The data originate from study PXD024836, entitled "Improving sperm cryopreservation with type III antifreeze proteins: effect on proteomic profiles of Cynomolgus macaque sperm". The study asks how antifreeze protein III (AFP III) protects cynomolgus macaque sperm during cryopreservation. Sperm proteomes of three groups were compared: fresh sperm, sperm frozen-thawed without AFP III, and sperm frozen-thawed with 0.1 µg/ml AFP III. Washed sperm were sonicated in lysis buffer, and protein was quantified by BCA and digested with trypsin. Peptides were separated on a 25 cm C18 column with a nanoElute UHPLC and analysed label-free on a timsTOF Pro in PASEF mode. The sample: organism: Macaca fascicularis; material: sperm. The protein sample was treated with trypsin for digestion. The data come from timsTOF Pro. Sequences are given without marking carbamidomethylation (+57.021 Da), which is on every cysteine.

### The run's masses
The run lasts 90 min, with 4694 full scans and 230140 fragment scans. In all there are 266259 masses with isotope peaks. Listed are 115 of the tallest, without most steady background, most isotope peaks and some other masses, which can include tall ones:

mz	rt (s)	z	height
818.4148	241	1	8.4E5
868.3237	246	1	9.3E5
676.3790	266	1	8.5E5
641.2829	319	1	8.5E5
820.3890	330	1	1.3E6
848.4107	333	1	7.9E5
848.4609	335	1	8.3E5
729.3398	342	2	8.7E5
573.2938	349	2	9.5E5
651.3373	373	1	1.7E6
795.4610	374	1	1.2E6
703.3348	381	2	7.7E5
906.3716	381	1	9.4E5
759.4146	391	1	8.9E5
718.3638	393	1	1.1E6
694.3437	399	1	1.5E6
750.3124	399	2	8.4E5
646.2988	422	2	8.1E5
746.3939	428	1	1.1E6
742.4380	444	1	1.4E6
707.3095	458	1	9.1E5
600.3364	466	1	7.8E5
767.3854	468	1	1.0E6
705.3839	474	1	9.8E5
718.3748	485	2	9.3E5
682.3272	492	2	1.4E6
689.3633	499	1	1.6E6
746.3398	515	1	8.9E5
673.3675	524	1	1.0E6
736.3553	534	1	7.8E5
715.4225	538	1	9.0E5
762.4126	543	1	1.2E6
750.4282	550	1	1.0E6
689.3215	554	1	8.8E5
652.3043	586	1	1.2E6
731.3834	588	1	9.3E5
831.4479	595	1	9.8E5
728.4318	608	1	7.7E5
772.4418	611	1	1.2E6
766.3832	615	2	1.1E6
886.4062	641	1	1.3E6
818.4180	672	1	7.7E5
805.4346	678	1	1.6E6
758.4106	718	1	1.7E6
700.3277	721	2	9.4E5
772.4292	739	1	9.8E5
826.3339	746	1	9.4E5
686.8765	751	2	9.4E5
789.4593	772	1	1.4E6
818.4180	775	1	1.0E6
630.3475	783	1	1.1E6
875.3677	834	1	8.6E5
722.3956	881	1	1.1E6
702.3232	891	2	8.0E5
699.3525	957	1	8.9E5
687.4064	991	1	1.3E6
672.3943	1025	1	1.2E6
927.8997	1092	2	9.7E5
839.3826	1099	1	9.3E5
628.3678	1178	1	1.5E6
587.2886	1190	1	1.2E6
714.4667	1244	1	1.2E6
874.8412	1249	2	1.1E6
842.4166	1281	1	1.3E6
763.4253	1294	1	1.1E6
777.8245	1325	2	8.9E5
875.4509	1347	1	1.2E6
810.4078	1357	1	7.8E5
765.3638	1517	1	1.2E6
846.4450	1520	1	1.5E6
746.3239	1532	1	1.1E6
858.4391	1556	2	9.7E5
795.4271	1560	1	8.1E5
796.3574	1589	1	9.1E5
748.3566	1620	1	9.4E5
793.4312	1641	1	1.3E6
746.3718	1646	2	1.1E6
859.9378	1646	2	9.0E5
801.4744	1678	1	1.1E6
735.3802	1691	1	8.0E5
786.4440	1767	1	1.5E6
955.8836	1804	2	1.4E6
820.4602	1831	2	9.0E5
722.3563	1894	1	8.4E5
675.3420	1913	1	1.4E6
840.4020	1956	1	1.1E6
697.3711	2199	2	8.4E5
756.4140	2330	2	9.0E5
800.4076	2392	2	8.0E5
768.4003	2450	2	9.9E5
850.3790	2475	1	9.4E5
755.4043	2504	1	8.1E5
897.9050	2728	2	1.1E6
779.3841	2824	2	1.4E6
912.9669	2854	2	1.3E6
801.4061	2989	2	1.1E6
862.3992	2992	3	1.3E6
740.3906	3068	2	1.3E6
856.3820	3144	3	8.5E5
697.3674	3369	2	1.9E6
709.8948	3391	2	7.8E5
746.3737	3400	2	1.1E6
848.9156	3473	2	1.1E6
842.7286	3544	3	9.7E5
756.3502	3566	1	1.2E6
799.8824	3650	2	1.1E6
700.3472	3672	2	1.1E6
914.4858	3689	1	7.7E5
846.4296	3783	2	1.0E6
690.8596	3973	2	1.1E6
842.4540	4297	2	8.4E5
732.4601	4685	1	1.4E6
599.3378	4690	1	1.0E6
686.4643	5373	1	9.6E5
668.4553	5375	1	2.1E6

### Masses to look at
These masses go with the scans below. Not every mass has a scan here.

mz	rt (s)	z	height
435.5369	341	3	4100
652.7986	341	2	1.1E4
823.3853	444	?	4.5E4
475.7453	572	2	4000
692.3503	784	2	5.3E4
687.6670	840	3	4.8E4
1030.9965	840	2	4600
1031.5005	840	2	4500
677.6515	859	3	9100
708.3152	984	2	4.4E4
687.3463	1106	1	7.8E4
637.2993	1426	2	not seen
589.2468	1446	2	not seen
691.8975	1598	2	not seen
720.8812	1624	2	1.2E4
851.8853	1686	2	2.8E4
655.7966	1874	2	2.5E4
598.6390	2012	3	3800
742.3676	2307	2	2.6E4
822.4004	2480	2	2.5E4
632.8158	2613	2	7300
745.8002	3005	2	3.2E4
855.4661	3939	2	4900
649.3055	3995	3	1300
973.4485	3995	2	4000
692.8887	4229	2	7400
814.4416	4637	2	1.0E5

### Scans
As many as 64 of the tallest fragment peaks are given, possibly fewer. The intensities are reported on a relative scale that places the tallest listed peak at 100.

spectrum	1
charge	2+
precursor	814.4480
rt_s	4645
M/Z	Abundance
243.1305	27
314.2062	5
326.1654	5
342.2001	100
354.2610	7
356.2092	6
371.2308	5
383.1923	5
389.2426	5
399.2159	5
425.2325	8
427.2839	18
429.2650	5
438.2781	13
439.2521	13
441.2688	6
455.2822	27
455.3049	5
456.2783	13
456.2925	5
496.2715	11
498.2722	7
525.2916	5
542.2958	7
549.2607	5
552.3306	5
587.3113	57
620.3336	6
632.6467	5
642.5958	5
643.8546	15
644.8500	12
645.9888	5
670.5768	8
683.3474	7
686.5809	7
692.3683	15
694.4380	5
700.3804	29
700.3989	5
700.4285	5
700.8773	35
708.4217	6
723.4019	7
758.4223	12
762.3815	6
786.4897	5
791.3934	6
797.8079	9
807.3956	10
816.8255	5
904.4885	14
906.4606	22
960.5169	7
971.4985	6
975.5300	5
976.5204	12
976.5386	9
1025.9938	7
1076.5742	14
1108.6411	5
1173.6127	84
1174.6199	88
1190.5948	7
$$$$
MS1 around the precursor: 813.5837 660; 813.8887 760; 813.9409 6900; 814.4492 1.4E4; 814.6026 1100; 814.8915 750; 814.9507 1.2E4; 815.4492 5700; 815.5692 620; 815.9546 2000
Annotated peaks: y5 692.37; y6 +D 807.40; y7 +V 906.46; y9 +GI 1076.57; y10 +P 1173.61; y10^2+ 587.31; y11^2+ +I 643.85; b2 +EL 243.13; b3 +V 342.20; b4 +I 455.28; b5 +P 552.33; a3 314.21; y10 M+1 1174.62
Suggested sequence: ELVIPGIVDFEQIR - 99%

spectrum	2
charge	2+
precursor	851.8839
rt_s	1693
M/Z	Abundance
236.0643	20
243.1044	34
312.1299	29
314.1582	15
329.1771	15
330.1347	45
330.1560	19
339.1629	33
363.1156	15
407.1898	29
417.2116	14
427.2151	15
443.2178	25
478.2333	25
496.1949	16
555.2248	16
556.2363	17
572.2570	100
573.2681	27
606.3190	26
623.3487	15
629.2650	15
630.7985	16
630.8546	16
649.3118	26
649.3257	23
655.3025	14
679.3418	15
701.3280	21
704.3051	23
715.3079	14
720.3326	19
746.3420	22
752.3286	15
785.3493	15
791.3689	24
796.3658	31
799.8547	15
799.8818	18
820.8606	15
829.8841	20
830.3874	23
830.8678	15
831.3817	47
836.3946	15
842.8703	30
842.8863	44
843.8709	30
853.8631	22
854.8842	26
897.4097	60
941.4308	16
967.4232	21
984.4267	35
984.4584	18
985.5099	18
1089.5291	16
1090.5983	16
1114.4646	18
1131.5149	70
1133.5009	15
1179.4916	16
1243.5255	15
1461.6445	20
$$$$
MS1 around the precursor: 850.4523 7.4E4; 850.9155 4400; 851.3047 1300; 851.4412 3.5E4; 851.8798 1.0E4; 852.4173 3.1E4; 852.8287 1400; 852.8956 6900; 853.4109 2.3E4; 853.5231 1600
Annotated peaks: y3 +EMK 407.19; y4 +A 478.23; y5 +K(carb) 649.33; y6 +M(ox) 796.37; y7 +T 897.41; y8 +S 984.46; y9 +F 1131.51; b2 +NQ 243.10; b3 +S 330.13; b4 +L 443.22; b5 +E 572.26; y8-NH3 967.42; y9-NH3 1114.46; y10-NH3 1243.53; b3-H2O 312.13; b5-NH3 555.22; b6-H2O 701.33; b12-H2O^2+ 704.31; p-H2O^2+ 842.89; internal QSL 329.18
Suggested sequence: NQSLEFSTM(ox)K(carb)AEMK - 90%

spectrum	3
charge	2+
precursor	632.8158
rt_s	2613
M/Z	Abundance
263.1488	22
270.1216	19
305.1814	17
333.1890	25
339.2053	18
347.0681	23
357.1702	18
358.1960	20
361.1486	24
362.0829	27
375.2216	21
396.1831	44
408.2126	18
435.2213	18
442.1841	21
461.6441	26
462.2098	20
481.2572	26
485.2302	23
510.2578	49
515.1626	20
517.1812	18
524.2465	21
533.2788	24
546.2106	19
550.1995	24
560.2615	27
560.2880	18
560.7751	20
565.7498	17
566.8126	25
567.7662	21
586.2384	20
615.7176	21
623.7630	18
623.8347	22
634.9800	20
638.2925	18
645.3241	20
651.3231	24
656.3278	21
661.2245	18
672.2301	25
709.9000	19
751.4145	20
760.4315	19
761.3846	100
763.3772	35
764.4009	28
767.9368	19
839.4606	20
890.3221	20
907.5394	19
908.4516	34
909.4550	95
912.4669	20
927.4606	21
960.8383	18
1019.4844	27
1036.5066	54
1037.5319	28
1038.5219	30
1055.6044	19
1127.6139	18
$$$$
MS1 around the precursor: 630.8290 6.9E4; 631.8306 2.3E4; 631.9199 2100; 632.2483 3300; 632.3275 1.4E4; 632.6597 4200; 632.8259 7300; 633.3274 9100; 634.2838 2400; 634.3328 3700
Annotated peaks: y6 761.38; y7 +F 908.45; y8 +Q 1036.51; b3 +VEQ 357.17; y8-NH3 1019.48
Suggested sequence: VEQFELWASR - 80%

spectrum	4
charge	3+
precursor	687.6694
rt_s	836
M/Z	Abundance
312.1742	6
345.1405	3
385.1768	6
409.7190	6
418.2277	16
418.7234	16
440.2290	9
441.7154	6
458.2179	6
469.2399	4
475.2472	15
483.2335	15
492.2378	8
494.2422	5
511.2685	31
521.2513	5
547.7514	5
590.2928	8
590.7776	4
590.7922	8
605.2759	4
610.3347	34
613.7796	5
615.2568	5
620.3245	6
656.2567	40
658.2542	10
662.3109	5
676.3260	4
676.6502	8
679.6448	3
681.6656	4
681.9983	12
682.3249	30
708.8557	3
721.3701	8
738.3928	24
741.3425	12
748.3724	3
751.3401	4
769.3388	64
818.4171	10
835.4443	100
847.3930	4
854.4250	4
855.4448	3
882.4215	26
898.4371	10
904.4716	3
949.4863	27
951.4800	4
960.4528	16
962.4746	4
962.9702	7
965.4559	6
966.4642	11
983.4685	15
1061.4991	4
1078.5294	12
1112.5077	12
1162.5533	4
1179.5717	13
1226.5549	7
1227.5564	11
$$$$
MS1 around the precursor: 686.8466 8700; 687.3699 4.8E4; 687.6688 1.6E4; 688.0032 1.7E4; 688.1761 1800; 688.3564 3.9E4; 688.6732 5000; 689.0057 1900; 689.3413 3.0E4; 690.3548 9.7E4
Annotated peaks: y2 +HR 312.17; y3 +Q 440.23; y4 +A 511.27; y5 +V 610.33; y6 +Q 738.39; y7 +P 835.44; y7^2+ 418.23; y8 +N 949.49; y8^2+ 475.25; y9 +E 1078.53; y10 +T 1179.57; y10^2+ 590.29; y16^2+ 898.44; y17^2+ +Q 962.47; b6 656.26; b7 +L 769.34; b7^2+ 385.18; b8 +L 882.42; b8^2+ 441.72; b9 +T 983.47; b9^2+ 492.24; b10 +E 1112.51; b11 +N 1226.55; b11^2+ 613.78; b12^2+ +P 662.31; y4-NH3 494.24; y6-NH3 721.37; y7-NH3 818.42; y9-NH3 1061.50; y10-NH3 1162.55; b9-H2O 965.46; b9-H2O^2+ 483.23; b10-H2O^2+ 547.75; a7 741.34; a8 854.43; p-H2O^3+ 681.67; p-NH3^3+ 682.00; internal LTEN 458.22; y10^2+ M+1 590.79; y17^2+ M+1 962.97
Suggested sequence: HQSTSDLLTENPQVAQHR - 99%

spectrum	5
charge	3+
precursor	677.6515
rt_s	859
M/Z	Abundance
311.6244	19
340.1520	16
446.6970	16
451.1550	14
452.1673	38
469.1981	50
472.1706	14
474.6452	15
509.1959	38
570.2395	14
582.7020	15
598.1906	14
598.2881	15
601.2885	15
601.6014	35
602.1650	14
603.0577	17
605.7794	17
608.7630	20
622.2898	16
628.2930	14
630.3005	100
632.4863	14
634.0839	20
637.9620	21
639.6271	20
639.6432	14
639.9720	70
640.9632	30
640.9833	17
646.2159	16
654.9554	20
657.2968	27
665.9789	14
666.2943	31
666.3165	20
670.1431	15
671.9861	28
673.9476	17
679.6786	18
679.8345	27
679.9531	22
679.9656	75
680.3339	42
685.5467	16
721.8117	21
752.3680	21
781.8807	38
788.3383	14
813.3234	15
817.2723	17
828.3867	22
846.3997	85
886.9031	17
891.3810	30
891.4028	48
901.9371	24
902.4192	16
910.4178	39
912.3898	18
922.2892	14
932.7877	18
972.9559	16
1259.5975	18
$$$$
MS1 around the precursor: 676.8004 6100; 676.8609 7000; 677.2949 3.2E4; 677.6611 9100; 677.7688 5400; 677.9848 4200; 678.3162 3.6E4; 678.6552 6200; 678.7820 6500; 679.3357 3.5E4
Annotated peaks: y7 891.40; y11 1259.60; y11^2+ 630.30; y12^2+ +V 679.83; y14^2+ +GF 781.88; y15^2+ +E 846.40; y17^3+ +PQ 639.64; b4 469.20; b5-NH3 509.20; p-NH3^3+ 671.99; y12^2+ M+1 680.33
Suggested sequence: NPQEGFVPLGTPHQHGCR - 90%

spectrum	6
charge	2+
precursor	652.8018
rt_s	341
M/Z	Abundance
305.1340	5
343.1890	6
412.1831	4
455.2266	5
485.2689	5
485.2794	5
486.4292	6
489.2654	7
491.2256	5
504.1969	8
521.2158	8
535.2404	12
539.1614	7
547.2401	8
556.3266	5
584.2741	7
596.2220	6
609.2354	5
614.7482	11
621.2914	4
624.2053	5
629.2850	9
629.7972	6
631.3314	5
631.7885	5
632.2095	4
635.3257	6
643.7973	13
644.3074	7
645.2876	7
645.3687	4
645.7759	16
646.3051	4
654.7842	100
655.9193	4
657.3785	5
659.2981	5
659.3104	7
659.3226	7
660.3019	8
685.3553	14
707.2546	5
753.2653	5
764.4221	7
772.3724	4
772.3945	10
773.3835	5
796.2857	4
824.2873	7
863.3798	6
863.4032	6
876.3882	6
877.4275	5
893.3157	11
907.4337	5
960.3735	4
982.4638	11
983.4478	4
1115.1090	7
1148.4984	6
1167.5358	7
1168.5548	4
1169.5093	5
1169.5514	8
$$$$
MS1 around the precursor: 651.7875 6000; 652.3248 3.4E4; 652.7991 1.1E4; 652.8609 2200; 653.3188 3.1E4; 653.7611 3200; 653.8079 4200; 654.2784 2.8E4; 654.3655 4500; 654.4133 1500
Annotated peaks: y5 659.31; y8 +SVH 982.46; y10 +GQ 1167.54; y10^2+ 584.27; b6 646.31; y7-H2O 877.43; y9-NH3^2+ 547.24; b3-H2O 305.13; b5-H2O 491.23; b6-NH3 629.29; b8-NH3 863.38; p-H2O^2+ 643.80
Suggested sequence: HGQSVHFSSYR - 90%

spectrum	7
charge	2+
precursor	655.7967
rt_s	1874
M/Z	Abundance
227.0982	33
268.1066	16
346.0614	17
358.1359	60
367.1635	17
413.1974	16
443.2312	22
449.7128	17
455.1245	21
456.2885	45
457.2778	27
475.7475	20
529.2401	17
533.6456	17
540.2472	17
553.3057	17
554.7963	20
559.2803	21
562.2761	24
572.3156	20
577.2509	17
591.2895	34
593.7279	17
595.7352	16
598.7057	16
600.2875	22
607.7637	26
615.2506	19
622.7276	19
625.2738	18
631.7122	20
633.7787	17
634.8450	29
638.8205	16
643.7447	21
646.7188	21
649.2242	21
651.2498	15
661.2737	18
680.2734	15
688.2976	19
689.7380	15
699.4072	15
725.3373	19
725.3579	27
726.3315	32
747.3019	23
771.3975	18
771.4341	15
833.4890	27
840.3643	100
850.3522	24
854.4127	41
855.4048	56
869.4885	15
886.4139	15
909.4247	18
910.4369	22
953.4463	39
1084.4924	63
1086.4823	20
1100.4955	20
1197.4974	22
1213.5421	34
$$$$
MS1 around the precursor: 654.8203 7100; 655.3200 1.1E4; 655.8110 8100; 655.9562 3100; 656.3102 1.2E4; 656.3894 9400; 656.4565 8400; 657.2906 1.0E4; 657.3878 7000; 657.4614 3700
Annotated peaks: y5 562.28; y6 +Y 725.34; y7 +D 840.36; y8 +I 953.45; y9 +M 1084.49; b2 +PE 227.10; b3 +M 358.14
Suggested sequence: PEMIDYEGTQK - 99%

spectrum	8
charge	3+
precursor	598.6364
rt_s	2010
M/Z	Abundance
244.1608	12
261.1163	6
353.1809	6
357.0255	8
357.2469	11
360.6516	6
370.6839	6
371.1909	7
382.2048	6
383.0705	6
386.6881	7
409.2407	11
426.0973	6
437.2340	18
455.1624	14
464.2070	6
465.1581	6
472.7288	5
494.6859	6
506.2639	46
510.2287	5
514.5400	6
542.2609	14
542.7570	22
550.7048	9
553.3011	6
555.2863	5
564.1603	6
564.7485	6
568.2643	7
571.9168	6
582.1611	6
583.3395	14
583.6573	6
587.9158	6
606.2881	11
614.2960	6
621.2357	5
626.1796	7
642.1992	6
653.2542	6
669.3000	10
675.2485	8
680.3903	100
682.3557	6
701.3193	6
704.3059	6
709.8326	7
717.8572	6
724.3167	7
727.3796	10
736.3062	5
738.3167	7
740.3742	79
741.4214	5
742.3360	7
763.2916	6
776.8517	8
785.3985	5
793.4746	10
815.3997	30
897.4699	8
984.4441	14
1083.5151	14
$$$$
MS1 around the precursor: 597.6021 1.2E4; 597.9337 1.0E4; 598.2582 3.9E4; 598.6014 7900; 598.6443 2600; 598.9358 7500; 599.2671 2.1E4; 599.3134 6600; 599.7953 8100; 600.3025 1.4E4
Annotated peaks: y4 506.26; y6 +PH 740.37; y8 +ED 984.44; y9 +V 1083.52; y9^2+ 542.26; y10^2+ +Q 606.29; b5 583.34; y12-H2O^2+ 717.86; internal EQL-H2O 353.18; internal EQL 371.19
Suggested sequence: LVEQLQVEDPHPSFR - 90%

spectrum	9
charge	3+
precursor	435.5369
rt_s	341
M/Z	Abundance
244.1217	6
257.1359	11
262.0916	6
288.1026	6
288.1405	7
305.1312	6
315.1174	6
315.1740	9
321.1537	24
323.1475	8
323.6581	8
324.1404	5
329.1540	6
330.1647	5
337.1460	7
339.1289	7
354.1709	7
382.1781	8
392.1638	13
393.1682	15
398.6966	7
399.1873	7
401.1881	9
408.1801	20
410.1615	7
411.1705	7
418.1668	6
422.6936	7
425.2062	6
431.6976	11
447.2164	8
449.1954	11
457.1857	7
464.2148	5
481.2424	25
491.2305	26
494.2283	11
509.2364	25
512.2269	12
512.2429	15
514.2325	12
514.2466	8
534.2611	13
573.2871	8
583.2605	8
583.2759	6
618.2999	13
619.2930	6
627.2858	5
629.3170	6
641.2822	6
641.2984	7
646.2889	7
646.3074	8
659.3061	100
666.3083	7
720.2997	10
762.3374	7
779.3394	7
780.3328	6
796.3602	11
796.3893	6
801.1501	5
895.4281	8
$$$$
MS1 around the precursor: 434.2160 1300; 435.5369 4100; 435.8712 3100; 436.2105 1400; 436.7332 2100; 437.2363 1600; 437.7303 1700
Annotated peaks: y3 +SYR 425.21; y4 +S 512.24; y5 +F 659.31; y5^2+ 330.16; y6 +H 796.36; y6^2+ 398.70; y7 +V 895.43; b3 +HGQ 323.15; b6 +SVH 646.31; b6^2+ 323.66; y2-NH3 321.15; y3-NH3 408.18; y4-H2O 494.23; y5-H2O 641.30; y6-NH3 779.34; b3-H2O 305.13; b4-H2O 392.16; b5-H2O 491.23; b8-H2O^2+ 431.70
Suggested sequence: HGQSVHFSSYR - 99%

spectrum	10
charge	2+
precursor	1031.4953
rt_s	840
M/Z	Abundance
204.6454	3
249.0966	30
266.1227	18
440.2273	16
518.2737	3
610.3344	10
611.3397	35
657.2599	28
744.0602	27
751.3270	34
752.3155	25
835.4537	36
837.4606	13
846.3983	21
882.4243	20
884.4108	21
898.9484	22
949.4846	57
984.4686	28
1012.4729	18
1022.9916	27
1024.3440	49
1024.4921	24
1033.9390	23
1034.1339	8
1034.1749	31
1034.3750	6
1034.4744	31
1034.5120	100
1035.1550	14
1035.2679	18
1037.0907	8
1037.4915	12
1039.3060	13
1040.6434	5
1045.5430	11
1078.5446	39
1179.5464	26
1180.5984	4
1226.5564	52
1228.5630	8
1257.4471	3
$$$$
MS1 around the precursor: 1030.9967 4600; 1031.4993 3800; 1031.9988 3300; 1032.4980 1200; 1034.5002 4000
Annotated peaks: y3 +QHR 440.23; y5 +VA 610.33; y7 +PQ 835.45; y8 +N 949.48; y9 +E 1078.54; b2 +HQ 266.12; b8 882.42; b11 +TEN 1226.56; y15-NH3^2+ 846.40; b2-NH3 249.10; b7-H2O 751.33; b7-NH3 752.32; y5 M+1 611.34
Suggested sequence: HQSTSDLLTENPQVAQHR via the M+1 peak - 90%

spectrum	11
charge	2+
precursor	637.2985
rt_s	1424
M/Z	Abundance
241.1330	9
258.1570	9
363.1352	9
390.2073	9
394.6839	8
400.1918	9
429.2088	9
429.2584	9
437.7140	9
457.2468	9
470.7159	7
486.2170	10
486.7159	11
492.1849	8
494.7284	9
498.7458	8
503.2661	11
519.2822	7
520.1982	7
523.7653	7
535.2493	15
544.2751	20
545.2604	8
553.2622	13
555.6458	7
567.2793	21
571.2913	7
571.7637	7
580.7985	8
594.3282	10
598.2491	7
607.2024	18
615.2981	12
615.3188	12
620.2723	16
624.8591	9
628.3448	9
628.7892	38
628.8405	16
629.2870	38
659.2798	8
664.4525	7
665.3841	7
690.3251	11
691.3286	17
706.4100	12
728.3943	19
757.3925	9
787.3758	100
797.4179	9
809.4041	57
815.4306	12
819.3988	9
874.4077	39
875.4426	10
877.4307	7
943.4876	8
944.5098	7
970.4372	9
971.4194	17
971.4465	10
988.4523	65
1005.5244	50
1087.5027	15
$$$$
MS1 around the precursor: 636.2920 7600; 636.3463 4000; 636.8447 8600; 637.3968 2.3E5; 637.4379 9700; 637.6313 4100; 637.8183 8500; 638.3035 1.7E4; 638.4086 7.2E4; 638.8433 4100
Annotated peaks: y3 +NTR 390.21; y4 +Y 553.26; y5 +H 690.33; y6 +P 787.38; y7 +S 874.41; y7^2+ 437.71; y8 +N 988.45; y8^2+ 494.73; y9 +V 1087.50; b3 +WVN 400.19; y4-H2O 535.25; y8-H2O 970.44; y8-NH3 971.42; y8-NH3^2+ 486.22; a2 258.16; p-NH3^2+ 628.79; y8-NH3^2+ M+1 486.72; p-NH3^2+ M+1 629.29; y8-H2O M+1 971.45
Suggested sequence: WVNSPHYNTR - 99%

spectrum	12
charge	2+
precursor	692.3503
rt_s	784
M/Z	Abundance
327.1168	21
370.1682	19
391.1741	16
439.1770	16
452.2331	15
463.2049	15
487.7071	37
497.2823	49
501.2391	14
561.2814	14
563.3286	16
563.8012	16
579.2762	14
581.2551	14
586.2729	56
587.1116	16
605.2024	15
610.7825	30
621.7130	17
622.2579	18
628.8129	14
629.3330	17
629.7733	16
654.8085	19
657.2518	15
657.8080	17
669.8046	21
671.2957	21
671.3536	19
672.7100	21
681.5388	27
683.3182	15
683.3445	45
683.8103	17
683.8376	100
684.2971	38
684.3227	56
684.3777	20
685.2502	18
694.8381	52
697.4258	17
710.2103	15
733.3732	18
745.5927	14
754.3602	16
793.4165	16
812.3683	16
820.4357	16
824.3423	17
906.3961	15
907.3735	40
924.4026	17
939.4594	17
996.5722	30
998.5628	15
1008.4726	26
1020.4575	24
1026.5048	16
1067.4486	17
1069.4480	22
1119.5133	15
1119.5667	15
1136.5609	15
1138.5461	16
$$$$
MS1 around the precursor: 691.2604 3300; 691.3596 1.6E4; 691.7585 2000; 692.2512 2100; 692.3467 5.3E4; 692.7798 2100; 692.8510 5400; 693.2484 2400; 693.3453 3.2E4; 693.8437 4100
Annotated peaks: y11^2+ 563.80; b9 924.40; b11 +LV 1136.56; y9-NH3 939.46; b9-H2O 906.40; b9-NH3 907.37; b10-NH3 1020.46; b11-NH3 1119.51; b12-NH3^2+ 610.78; p-H2O^2+ 683.34; p-NH3^2+ 683.84
Suggested sequence: QELGHGCAALVTK - 30%

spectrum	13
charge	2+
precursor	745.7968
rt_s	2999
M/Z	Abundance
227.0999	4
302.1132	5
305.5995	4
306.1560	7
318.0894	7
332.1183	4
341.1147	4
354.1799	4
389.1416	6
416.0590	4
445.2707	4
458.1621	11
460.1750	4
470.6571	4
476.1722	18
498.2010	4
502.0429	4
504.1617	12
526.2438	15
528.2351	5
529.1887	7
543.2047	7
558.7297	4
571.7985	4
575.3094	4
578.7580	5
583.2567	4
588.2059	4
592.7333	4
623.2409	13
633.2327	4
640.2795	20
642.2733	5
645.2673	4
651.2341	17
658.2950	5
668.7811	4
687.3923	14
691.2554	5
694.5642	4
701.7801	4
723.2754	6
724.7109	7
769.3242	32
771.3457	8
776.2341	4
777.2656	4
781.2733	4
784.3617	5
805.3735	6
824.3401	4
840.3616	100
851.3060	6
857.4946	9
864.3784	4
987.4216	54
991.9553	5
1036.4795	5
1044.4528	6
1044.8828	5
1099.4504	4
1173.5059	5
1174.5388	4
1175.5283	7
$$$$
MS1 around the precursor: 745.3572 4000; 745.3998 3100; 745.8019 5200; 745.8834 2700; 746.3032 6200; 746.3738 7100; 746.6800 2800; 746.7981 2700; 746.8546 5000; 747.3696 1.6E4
Annotated peaks: y4 526.24; y5 +N 640.28; y6 +E 769.32; y7 +A 840.36; y8 +F 987.42; y9 +W 1173.51; b3 +DSD 318.09; b4 +W 504.16; b5 +F 651.23; b7 +AE 851.31; b5-H2O 633.23; a4 476.17; a5 623.24; internal DW 302.11; internal SDW 389.14
Suggested sequence: DSDWFAENYMGR - 99%

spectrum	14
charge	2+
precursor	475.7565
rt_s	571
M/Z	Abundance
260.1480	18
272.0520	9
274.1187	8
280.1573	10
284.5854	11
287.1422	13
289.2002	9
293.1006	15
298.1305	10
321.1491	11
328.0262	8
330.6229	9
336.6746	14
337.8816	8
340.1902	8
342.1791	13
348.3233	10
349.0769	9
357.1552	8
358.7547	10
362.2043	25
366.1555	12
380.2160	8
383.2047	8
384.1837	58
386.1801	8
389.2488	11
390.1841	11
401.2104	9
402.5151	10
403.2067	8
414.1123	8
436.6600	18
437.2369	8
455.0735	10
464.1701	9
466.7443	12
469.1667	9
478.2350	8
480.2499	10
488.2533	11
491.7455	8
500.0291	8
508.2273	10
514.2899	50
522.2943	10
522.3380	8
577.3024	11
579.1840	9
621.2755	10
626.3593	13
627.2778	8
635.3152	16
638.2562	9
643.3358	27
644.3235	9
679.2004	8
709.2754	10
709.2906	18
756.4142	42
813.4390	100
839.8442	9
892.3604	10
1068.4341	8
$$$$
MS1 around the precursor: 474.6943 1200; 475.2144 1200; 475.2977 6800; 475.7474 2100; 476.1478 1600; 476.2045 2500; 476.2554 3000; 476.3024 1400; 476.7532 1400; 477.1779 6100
Annotated peaks: y3 +PER 401.21; y4 +I 514.29; y5 +E 643.34; y6 +I 756.41; y7 +G 813.44; y3-H2O 383.20; y3-NH3 384.18; p-H2O^2+ 466.74
Suggested sequence: HGIEIPER - 90%

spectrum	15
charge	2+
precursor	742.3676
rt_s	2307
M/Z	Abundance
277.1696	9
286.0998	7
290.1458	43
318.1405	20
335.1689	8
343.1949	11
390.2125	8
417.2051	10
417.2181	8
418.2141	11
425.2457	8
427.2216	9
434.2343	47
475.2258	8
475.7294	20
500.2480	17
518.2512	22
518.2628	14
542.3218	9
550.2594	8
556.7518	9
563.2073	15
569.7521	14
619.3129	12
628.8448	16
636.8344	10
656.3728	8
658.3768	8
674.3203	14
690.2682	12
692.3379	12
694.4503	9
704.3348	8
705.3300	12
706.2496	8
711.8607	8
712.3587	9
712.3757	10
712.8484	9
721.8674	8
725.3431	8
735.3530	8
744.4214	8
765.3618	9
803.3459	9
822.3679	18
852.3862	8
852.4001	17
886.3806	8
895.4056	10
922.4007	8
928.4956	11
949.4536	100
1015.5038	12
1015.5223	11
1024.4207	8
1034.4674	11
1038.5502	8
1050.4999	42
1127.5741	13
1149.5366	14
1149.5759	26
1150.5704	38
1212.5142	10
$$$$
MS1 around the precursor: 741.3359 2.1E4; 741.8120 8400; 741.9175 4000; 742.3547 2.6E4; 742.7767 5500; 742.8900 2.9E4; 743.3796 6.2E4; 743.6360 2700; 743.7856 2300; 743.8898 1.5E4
Annotated peaks: y6 765.36; y7 +S 852.40; y8 +P 949.45; y8^2+ 475.23; y9 +T 1050.50; y10 +V 1149.58; b2 +K(carb)Y 335.17; b3 +V 434.23; b2-NH3 318.14; b3-NH3 417.21; b4-NH3 518.26; internal PSDFDQ 690.27
Suggested sequence: K(carb)YVTPSDFDQLK - 40%

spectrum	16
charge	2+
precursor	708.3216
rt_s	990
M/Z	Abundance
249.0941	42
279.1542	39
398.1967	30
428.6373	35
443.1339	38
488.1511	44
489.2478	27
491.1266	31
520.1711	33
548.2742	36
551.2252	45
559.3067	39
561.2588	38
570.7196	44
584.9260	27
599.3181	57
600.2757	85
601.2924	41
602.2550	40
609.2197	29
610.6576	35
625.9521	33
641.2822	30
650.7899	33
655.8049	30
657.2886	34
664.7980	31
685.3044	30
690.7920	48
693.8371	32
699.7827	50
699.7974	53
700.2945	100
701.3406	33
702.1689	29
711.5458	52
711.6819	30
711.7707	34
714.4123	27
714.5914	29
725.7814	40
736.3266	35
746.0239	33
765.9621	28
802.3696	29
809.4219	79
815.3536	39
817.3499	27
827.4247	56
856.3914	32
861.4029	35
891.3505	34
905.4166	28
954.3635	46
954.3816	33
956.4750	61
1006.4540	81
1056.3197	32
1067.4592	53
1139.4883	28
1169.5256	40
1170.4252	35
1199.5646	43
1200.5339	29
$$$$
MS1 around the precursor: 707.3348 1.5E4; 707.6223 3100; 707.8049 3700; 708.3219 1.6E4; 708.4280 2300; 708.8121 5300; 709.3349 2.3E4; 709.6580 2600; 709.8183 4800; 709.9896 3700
Annotated peaks: y5 599.32; y7 +DL 827.42; y8 +E 956.48; y10 +NE 1199.56; y10^2+ 600.28; y11^2+ +E 664.80; b8 954.38; b9 +I 1067.46; y7-H2O 809.42; y11-H2O^2+ 655.80; b4-NH3 443.13; p-NH3^2+ 699.80
Suggested sequence: SENEEDLHIAMK - 80%

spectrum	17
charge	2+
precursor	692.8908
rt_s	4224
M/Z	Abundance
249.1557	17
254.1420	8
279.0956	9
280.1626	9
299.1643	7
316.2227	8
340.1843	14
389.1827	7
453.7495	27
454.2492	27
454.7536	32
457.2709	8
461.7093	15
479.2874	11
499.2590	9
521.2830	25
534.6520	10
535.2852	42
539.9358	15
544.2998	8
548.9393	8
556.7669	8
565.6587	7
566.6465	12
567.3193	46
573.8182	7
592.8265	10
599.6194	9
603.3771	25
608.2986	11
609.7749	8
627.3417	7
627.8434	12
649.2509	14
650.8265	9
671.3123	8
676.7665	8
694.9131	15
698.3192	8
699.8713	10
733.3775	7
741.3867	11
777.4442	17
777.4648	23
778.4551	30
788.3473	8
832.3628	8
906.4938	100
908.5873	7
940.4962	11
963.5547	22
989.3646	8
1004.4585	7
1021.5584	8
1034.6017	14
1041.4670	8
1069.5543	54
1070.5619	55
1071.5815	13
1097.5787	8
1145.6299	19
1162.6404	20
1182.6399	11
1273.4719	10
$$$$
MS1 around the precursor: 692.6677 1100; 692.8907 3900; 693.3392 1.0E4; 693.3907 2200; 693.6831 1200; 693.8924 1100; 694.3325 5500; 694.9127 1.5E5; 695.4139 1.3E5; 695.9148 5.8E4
Annotated peaks: y3 +LAL 316.22; y4 +Y 479.29; b5 567.32; b7 +PI 777.46; b8 +E 906.49; b8^2+ 453.75; b9 +Y 1069.55; b9^2+ 535.29; b10 +L 1182.64; b11^2+ +A 627.34; internal PIE 340.18; b8^2+ M+1 454.25; b9 M+1 1070.56
Suggested sequence: VRPVDPIEYLAL - 99%

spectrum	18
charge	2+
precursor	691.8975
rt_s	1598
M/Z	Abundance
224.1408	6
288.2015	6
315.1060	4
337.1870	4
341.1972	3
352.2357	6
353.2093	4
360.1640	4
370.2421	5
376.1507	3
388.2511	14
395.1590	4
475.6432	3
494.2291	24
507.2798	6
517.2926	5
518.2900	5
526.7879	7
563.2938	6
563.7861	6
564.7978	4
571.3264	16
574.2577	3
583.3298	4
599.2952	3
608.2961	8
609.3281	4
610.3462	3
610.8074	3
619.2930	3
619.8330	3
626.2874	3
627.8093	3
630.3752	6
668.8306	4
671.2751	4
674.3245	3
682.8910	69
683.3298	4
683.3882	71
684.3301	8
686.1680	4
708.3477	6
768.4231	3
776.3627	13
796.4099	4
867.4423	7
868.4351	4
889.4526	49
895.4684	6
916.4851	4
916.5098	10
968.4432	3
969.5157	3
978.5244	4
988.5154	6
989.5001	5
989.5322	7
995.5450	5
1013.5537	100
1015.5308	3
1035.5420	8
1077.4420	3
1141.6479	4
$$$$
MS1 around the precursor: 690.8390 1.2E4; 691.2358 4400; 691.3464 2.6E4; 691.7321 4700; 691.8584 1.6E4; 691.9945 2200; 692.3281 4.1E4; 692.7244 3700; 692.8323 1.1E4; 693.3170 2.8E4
Annotated peaks: y4 388.25; y5 +E 517.29; y6 +L 630.38; y10 916.51; y11 +P 1013.55; y11^2+ 507.28; y12 +K 1141.65; y12^2+ 571.33; b3 +QLK 370.24; b10 995.55; b11^2+ +G 526.79; b12^2+ +I 583.33; b2-H2O 224.14; b3-H2O 352.24; b10-NH3 978.52; b11-NH3 1035.54; p-H2O^2+ 682.89; p-NH3^2+ 683.39
Suggested sequence: QLKPGGTALEGIAK - 99%

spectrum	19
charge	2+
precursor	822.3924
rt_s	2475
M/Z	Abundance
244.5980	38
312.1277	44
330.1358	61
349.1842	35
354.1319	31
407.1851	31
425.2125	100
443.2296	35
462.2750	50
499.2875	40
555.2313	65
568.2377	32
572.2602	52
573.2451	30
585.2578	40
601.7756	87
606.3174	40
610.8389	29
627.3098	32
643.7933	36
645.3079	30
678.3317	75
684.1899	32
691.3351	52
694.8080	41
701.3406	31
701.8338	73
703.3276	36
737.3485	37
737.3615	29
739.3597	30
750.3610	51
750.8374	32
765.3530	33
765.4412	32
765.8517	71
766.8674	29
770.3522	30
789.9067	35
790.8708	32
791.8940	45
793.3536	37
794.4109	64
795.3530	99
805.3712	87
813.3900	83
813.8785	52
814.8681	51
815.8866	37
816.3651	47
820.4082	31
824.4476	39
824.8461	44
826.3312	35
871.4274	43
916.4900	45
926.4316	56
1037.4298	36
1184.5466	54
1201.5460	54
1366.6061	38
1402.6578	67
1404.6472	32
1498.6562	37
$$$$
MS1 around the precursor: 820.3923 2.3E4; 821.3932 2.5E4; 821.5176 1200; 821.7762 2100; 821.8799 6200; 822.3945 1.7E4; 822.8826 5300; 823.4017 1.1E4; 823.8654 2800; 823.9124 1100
Compared with scan 2, the neutral mass is about 58.98 Da lighter. The peaks in common include scan 2's b3, b4, b5 and y3.
Annotated peaks: y3 +EMK 407.19; y5 +KA 606.32; y6 +M 737.36; y10 1201.55; y12^2+ +SL 701.34; y13^2+ +Q 765.35; b3 +NQS 330.14; b4 +L 443.23; b5 +E 572.26; b12 1366.61; y7-H2O 820.41; y10-NH3 1184.55; b3-H2O 312.13; b4-H2O 425.21; b5-NH3 555.23; p-H2O^2+ 813.39; p-NH3^2+ 813.88
Suggested sequence: NQSLEFSTMKAEMK - 90%

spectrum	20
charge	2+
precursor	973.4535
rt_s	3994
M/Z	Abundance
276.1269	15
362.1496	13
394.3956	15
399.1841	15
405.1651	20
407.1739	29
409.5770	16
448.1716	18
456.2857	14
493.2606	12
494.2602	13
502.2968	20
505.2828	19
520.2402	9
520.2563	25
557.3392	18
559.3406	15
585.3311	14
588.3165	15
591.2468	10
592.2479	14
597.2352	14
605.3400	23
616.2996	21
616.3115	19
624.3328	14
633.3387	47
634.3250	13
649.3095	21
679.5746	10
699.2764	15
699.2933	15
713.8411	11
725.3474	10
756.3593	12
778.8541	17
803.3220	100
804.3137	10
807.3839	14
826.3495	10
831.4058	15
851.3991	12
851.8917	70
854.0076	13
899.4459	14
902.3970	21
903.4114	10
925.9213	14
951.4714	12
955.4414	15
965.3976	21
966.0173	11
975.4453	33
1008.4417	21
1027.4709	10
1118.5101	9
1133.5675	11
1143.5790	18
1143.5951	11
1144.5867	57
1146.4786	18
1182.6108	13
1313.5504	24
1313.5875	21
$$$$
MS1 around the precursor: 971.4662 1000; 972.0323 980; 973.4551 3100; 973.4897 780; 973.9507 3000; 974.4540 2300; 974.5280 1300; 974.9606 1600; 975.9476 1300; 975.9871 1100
Annotated peaks: y3 +DDR 405.17; y4 +W 591.25; y6 +PD 803.32; y7 +V 902.40; y11 1313.59; y12^2+ +L 713.84; y14^2+ +FQ 851.40; b4 520.26; b5 +L 633.34; b10 1143.58; b5-NH3 616.31; b8-NH3 899.45; b9-NH3 1027.47; a5 605.34; internal MFQ 407.17
Suggested sequence: IMFQLPADQVPDWDDR - 90%

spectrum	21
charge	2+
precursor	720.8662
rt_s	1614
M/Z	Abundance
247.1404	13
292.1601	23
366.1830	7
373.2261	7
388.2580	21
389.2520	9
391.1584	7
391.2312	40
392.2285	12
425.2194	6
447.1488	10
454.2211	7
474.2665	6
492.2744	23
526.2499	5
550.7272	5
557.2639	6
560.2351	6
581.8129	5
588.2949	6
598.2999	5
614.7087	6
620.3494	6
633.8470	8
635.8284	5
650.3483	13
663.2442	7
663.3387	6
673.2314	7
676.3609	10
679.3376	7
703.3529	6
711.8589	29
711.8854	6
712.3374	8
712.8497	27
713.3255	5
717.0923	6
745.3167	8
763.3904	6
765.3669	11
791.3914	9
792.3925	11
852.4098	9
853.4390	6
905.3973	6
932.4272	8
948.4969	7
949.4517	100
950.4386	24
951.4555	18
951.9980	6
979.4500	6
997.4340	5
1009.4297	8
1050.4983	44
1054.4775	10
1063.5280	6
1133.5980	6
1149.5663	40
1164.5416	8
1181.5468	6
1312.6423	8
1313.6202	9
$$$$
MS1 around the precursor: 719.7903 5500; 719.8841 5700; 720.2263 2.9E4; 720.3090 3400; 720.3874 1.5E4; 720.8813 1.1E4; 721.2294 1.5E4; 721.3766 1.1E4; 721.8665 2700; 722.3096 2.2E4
Annotated peaks: y3 +QLK 388.26; y5 +FD 650.35; y6 +D 765.37; y7 +S 852.41; y8 +P 949.45; y9 +T 1050.50; y10 +V 1149.57; y11 +Y 1312.64; b2 +KY 292.16; b3 +V 391.23; b4 +T 492.27; b6 +PS 676.36; b7 +D 791.39; b10 +FDQ 1181.55; y8-NH3 932.43; b3-H2O 373.23; b4-H2O 474.27; b10-NH3 1164.54; a7 763.39; p-H2O^2+ 711.86; internal FDQ 391.16
Suggested sequence: KYVTPSDFDQLK - 99%

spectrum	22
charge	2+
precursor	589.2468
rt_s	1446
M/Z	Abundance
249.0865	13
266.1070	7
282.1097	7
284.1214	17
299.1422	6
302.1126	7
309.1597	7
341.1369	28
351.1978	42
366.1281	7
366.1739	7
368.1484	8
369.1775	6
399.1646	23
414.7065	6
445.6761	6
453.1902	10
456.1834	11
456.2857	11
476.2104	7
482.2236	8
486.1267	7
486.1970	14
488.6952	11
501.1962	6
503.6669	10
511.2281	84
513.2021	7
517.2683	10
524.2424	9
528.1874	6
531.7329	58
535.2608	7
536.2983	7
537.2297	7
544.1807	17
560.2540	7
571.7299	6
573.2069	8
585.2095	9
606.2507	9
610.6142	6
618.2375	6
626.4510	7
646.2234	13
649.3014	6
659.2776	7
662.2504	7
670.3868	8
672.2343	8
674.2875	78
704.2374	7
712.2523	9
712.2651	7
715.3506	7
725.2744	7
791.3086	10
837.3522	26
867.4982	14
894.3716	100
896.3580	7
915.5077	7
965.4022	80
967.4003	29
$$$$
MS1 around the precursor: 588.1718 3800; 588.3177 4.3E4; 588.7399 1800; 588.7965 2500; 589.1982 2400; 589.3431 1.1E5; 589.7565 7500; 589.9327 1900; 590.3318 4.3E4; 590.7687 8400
Annotated peaks: y3 +GFK 351.20; y4 +C 511.23; y5 +Y 674.29; y6 +Y 837.35; y7 +G 894.37; y8 +A 965.40; y9^2+ +P 531.73; b3 +DPA 284.12; b4 +G 341.14; b3-H2O 266.11; b5-H2O 486.20; internal YCGF 528.19; internal GYYC 544.18; internal PAGYYC 712.27
Suggested sequence: DPAGYYCGFK - 99%

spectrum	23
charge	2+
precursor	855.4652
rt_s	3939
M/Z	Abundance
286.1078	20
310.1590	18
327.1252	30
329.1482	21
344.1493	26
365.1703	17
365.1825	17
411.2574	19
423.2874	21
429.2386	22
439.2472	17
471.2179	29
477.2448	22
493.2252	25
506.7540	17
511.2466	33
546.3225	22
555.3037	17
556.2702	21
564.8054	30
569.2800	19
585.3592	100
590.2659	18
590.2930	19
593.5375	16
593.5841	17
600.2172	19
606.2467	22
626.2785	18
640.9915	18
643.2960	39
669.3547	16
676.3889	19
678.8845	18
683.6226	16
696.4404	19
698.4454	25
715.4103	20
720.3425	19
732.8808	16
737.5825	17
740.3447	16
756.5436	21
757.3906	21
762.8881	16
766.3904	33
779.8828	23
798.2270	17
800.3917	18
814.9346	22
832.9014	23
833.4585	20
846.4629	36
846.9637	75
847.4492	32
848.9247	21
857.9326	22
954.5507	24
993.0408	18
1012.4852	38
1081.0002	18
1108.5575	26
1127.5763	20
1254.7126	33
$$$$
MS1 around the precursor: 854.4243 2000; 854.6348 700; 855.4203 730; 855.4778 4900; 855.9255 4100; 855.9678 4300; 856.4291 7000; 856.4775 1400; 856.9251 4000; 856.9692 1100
Annotated peaks: y5 585.36; y6 +L 698.45; y8 +QQ 954.55; b6 643.30; b3-NH3 327.13; b5-NH3 511.25; b6-NH3 626.28; b10-NH3 1108.56; p-H2O^2+ 846.46; p-NH3^2+ 846.96
Suggested sequence: QSQLADLQQLPDILK - 55%

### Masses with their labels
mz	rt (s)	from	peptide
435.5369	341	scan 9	HGQSVHFSSYR
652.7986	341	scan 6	HGQSVHFSSYR
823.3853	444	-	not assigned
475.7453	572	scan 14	HGIEIPER
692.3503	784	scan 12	QELGHGCAALVTK (only a guess)
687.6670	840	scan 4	HQSTSDLLTENPQVAQHR
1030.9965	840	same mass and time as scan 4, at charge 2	HQSTSDLLTENPQVAQHR
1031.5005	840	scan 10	HQSTSDLLTENPQVAQHR via the M+1 peak
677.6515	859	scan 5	NPQEGFVPLGTPHQHGCR
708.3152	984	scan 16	SENEEDLHIAMK (uncertain)
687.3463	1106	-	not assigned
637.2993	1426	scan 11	WVNSPHYNTR
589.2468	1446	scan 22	DPAGYYCGFK
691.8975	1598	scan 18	QLKPGGTALEGIAK
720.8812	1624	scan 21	KYVTPSDFDQLK
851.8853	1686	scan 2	NQSLEFSTM(ox)K(carb)AEMK
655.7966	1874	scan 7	PEMIDYEGTQK
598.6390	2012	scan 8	LVEQLQVEDPHPSFR
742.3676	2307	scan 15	K(carb)YVTPSDFDQLK (only a guess)
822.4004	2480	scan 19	NQSLEFSTMKAEMK
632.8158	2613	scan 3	VEQFELWASR (uncertain)
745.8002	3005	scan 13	DSDWFAENYMGR
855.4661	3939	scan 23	QSQLADLQQLPDILK (uncertain)
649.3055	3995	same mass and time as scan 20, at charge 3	IMFQLPADQVPDWDDR
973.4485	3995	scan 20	IMFQLPADQVPDWDDR
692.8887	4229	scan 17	VRPVDPIEYLAL
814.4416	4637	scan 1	ELVIPGIVDFEQIR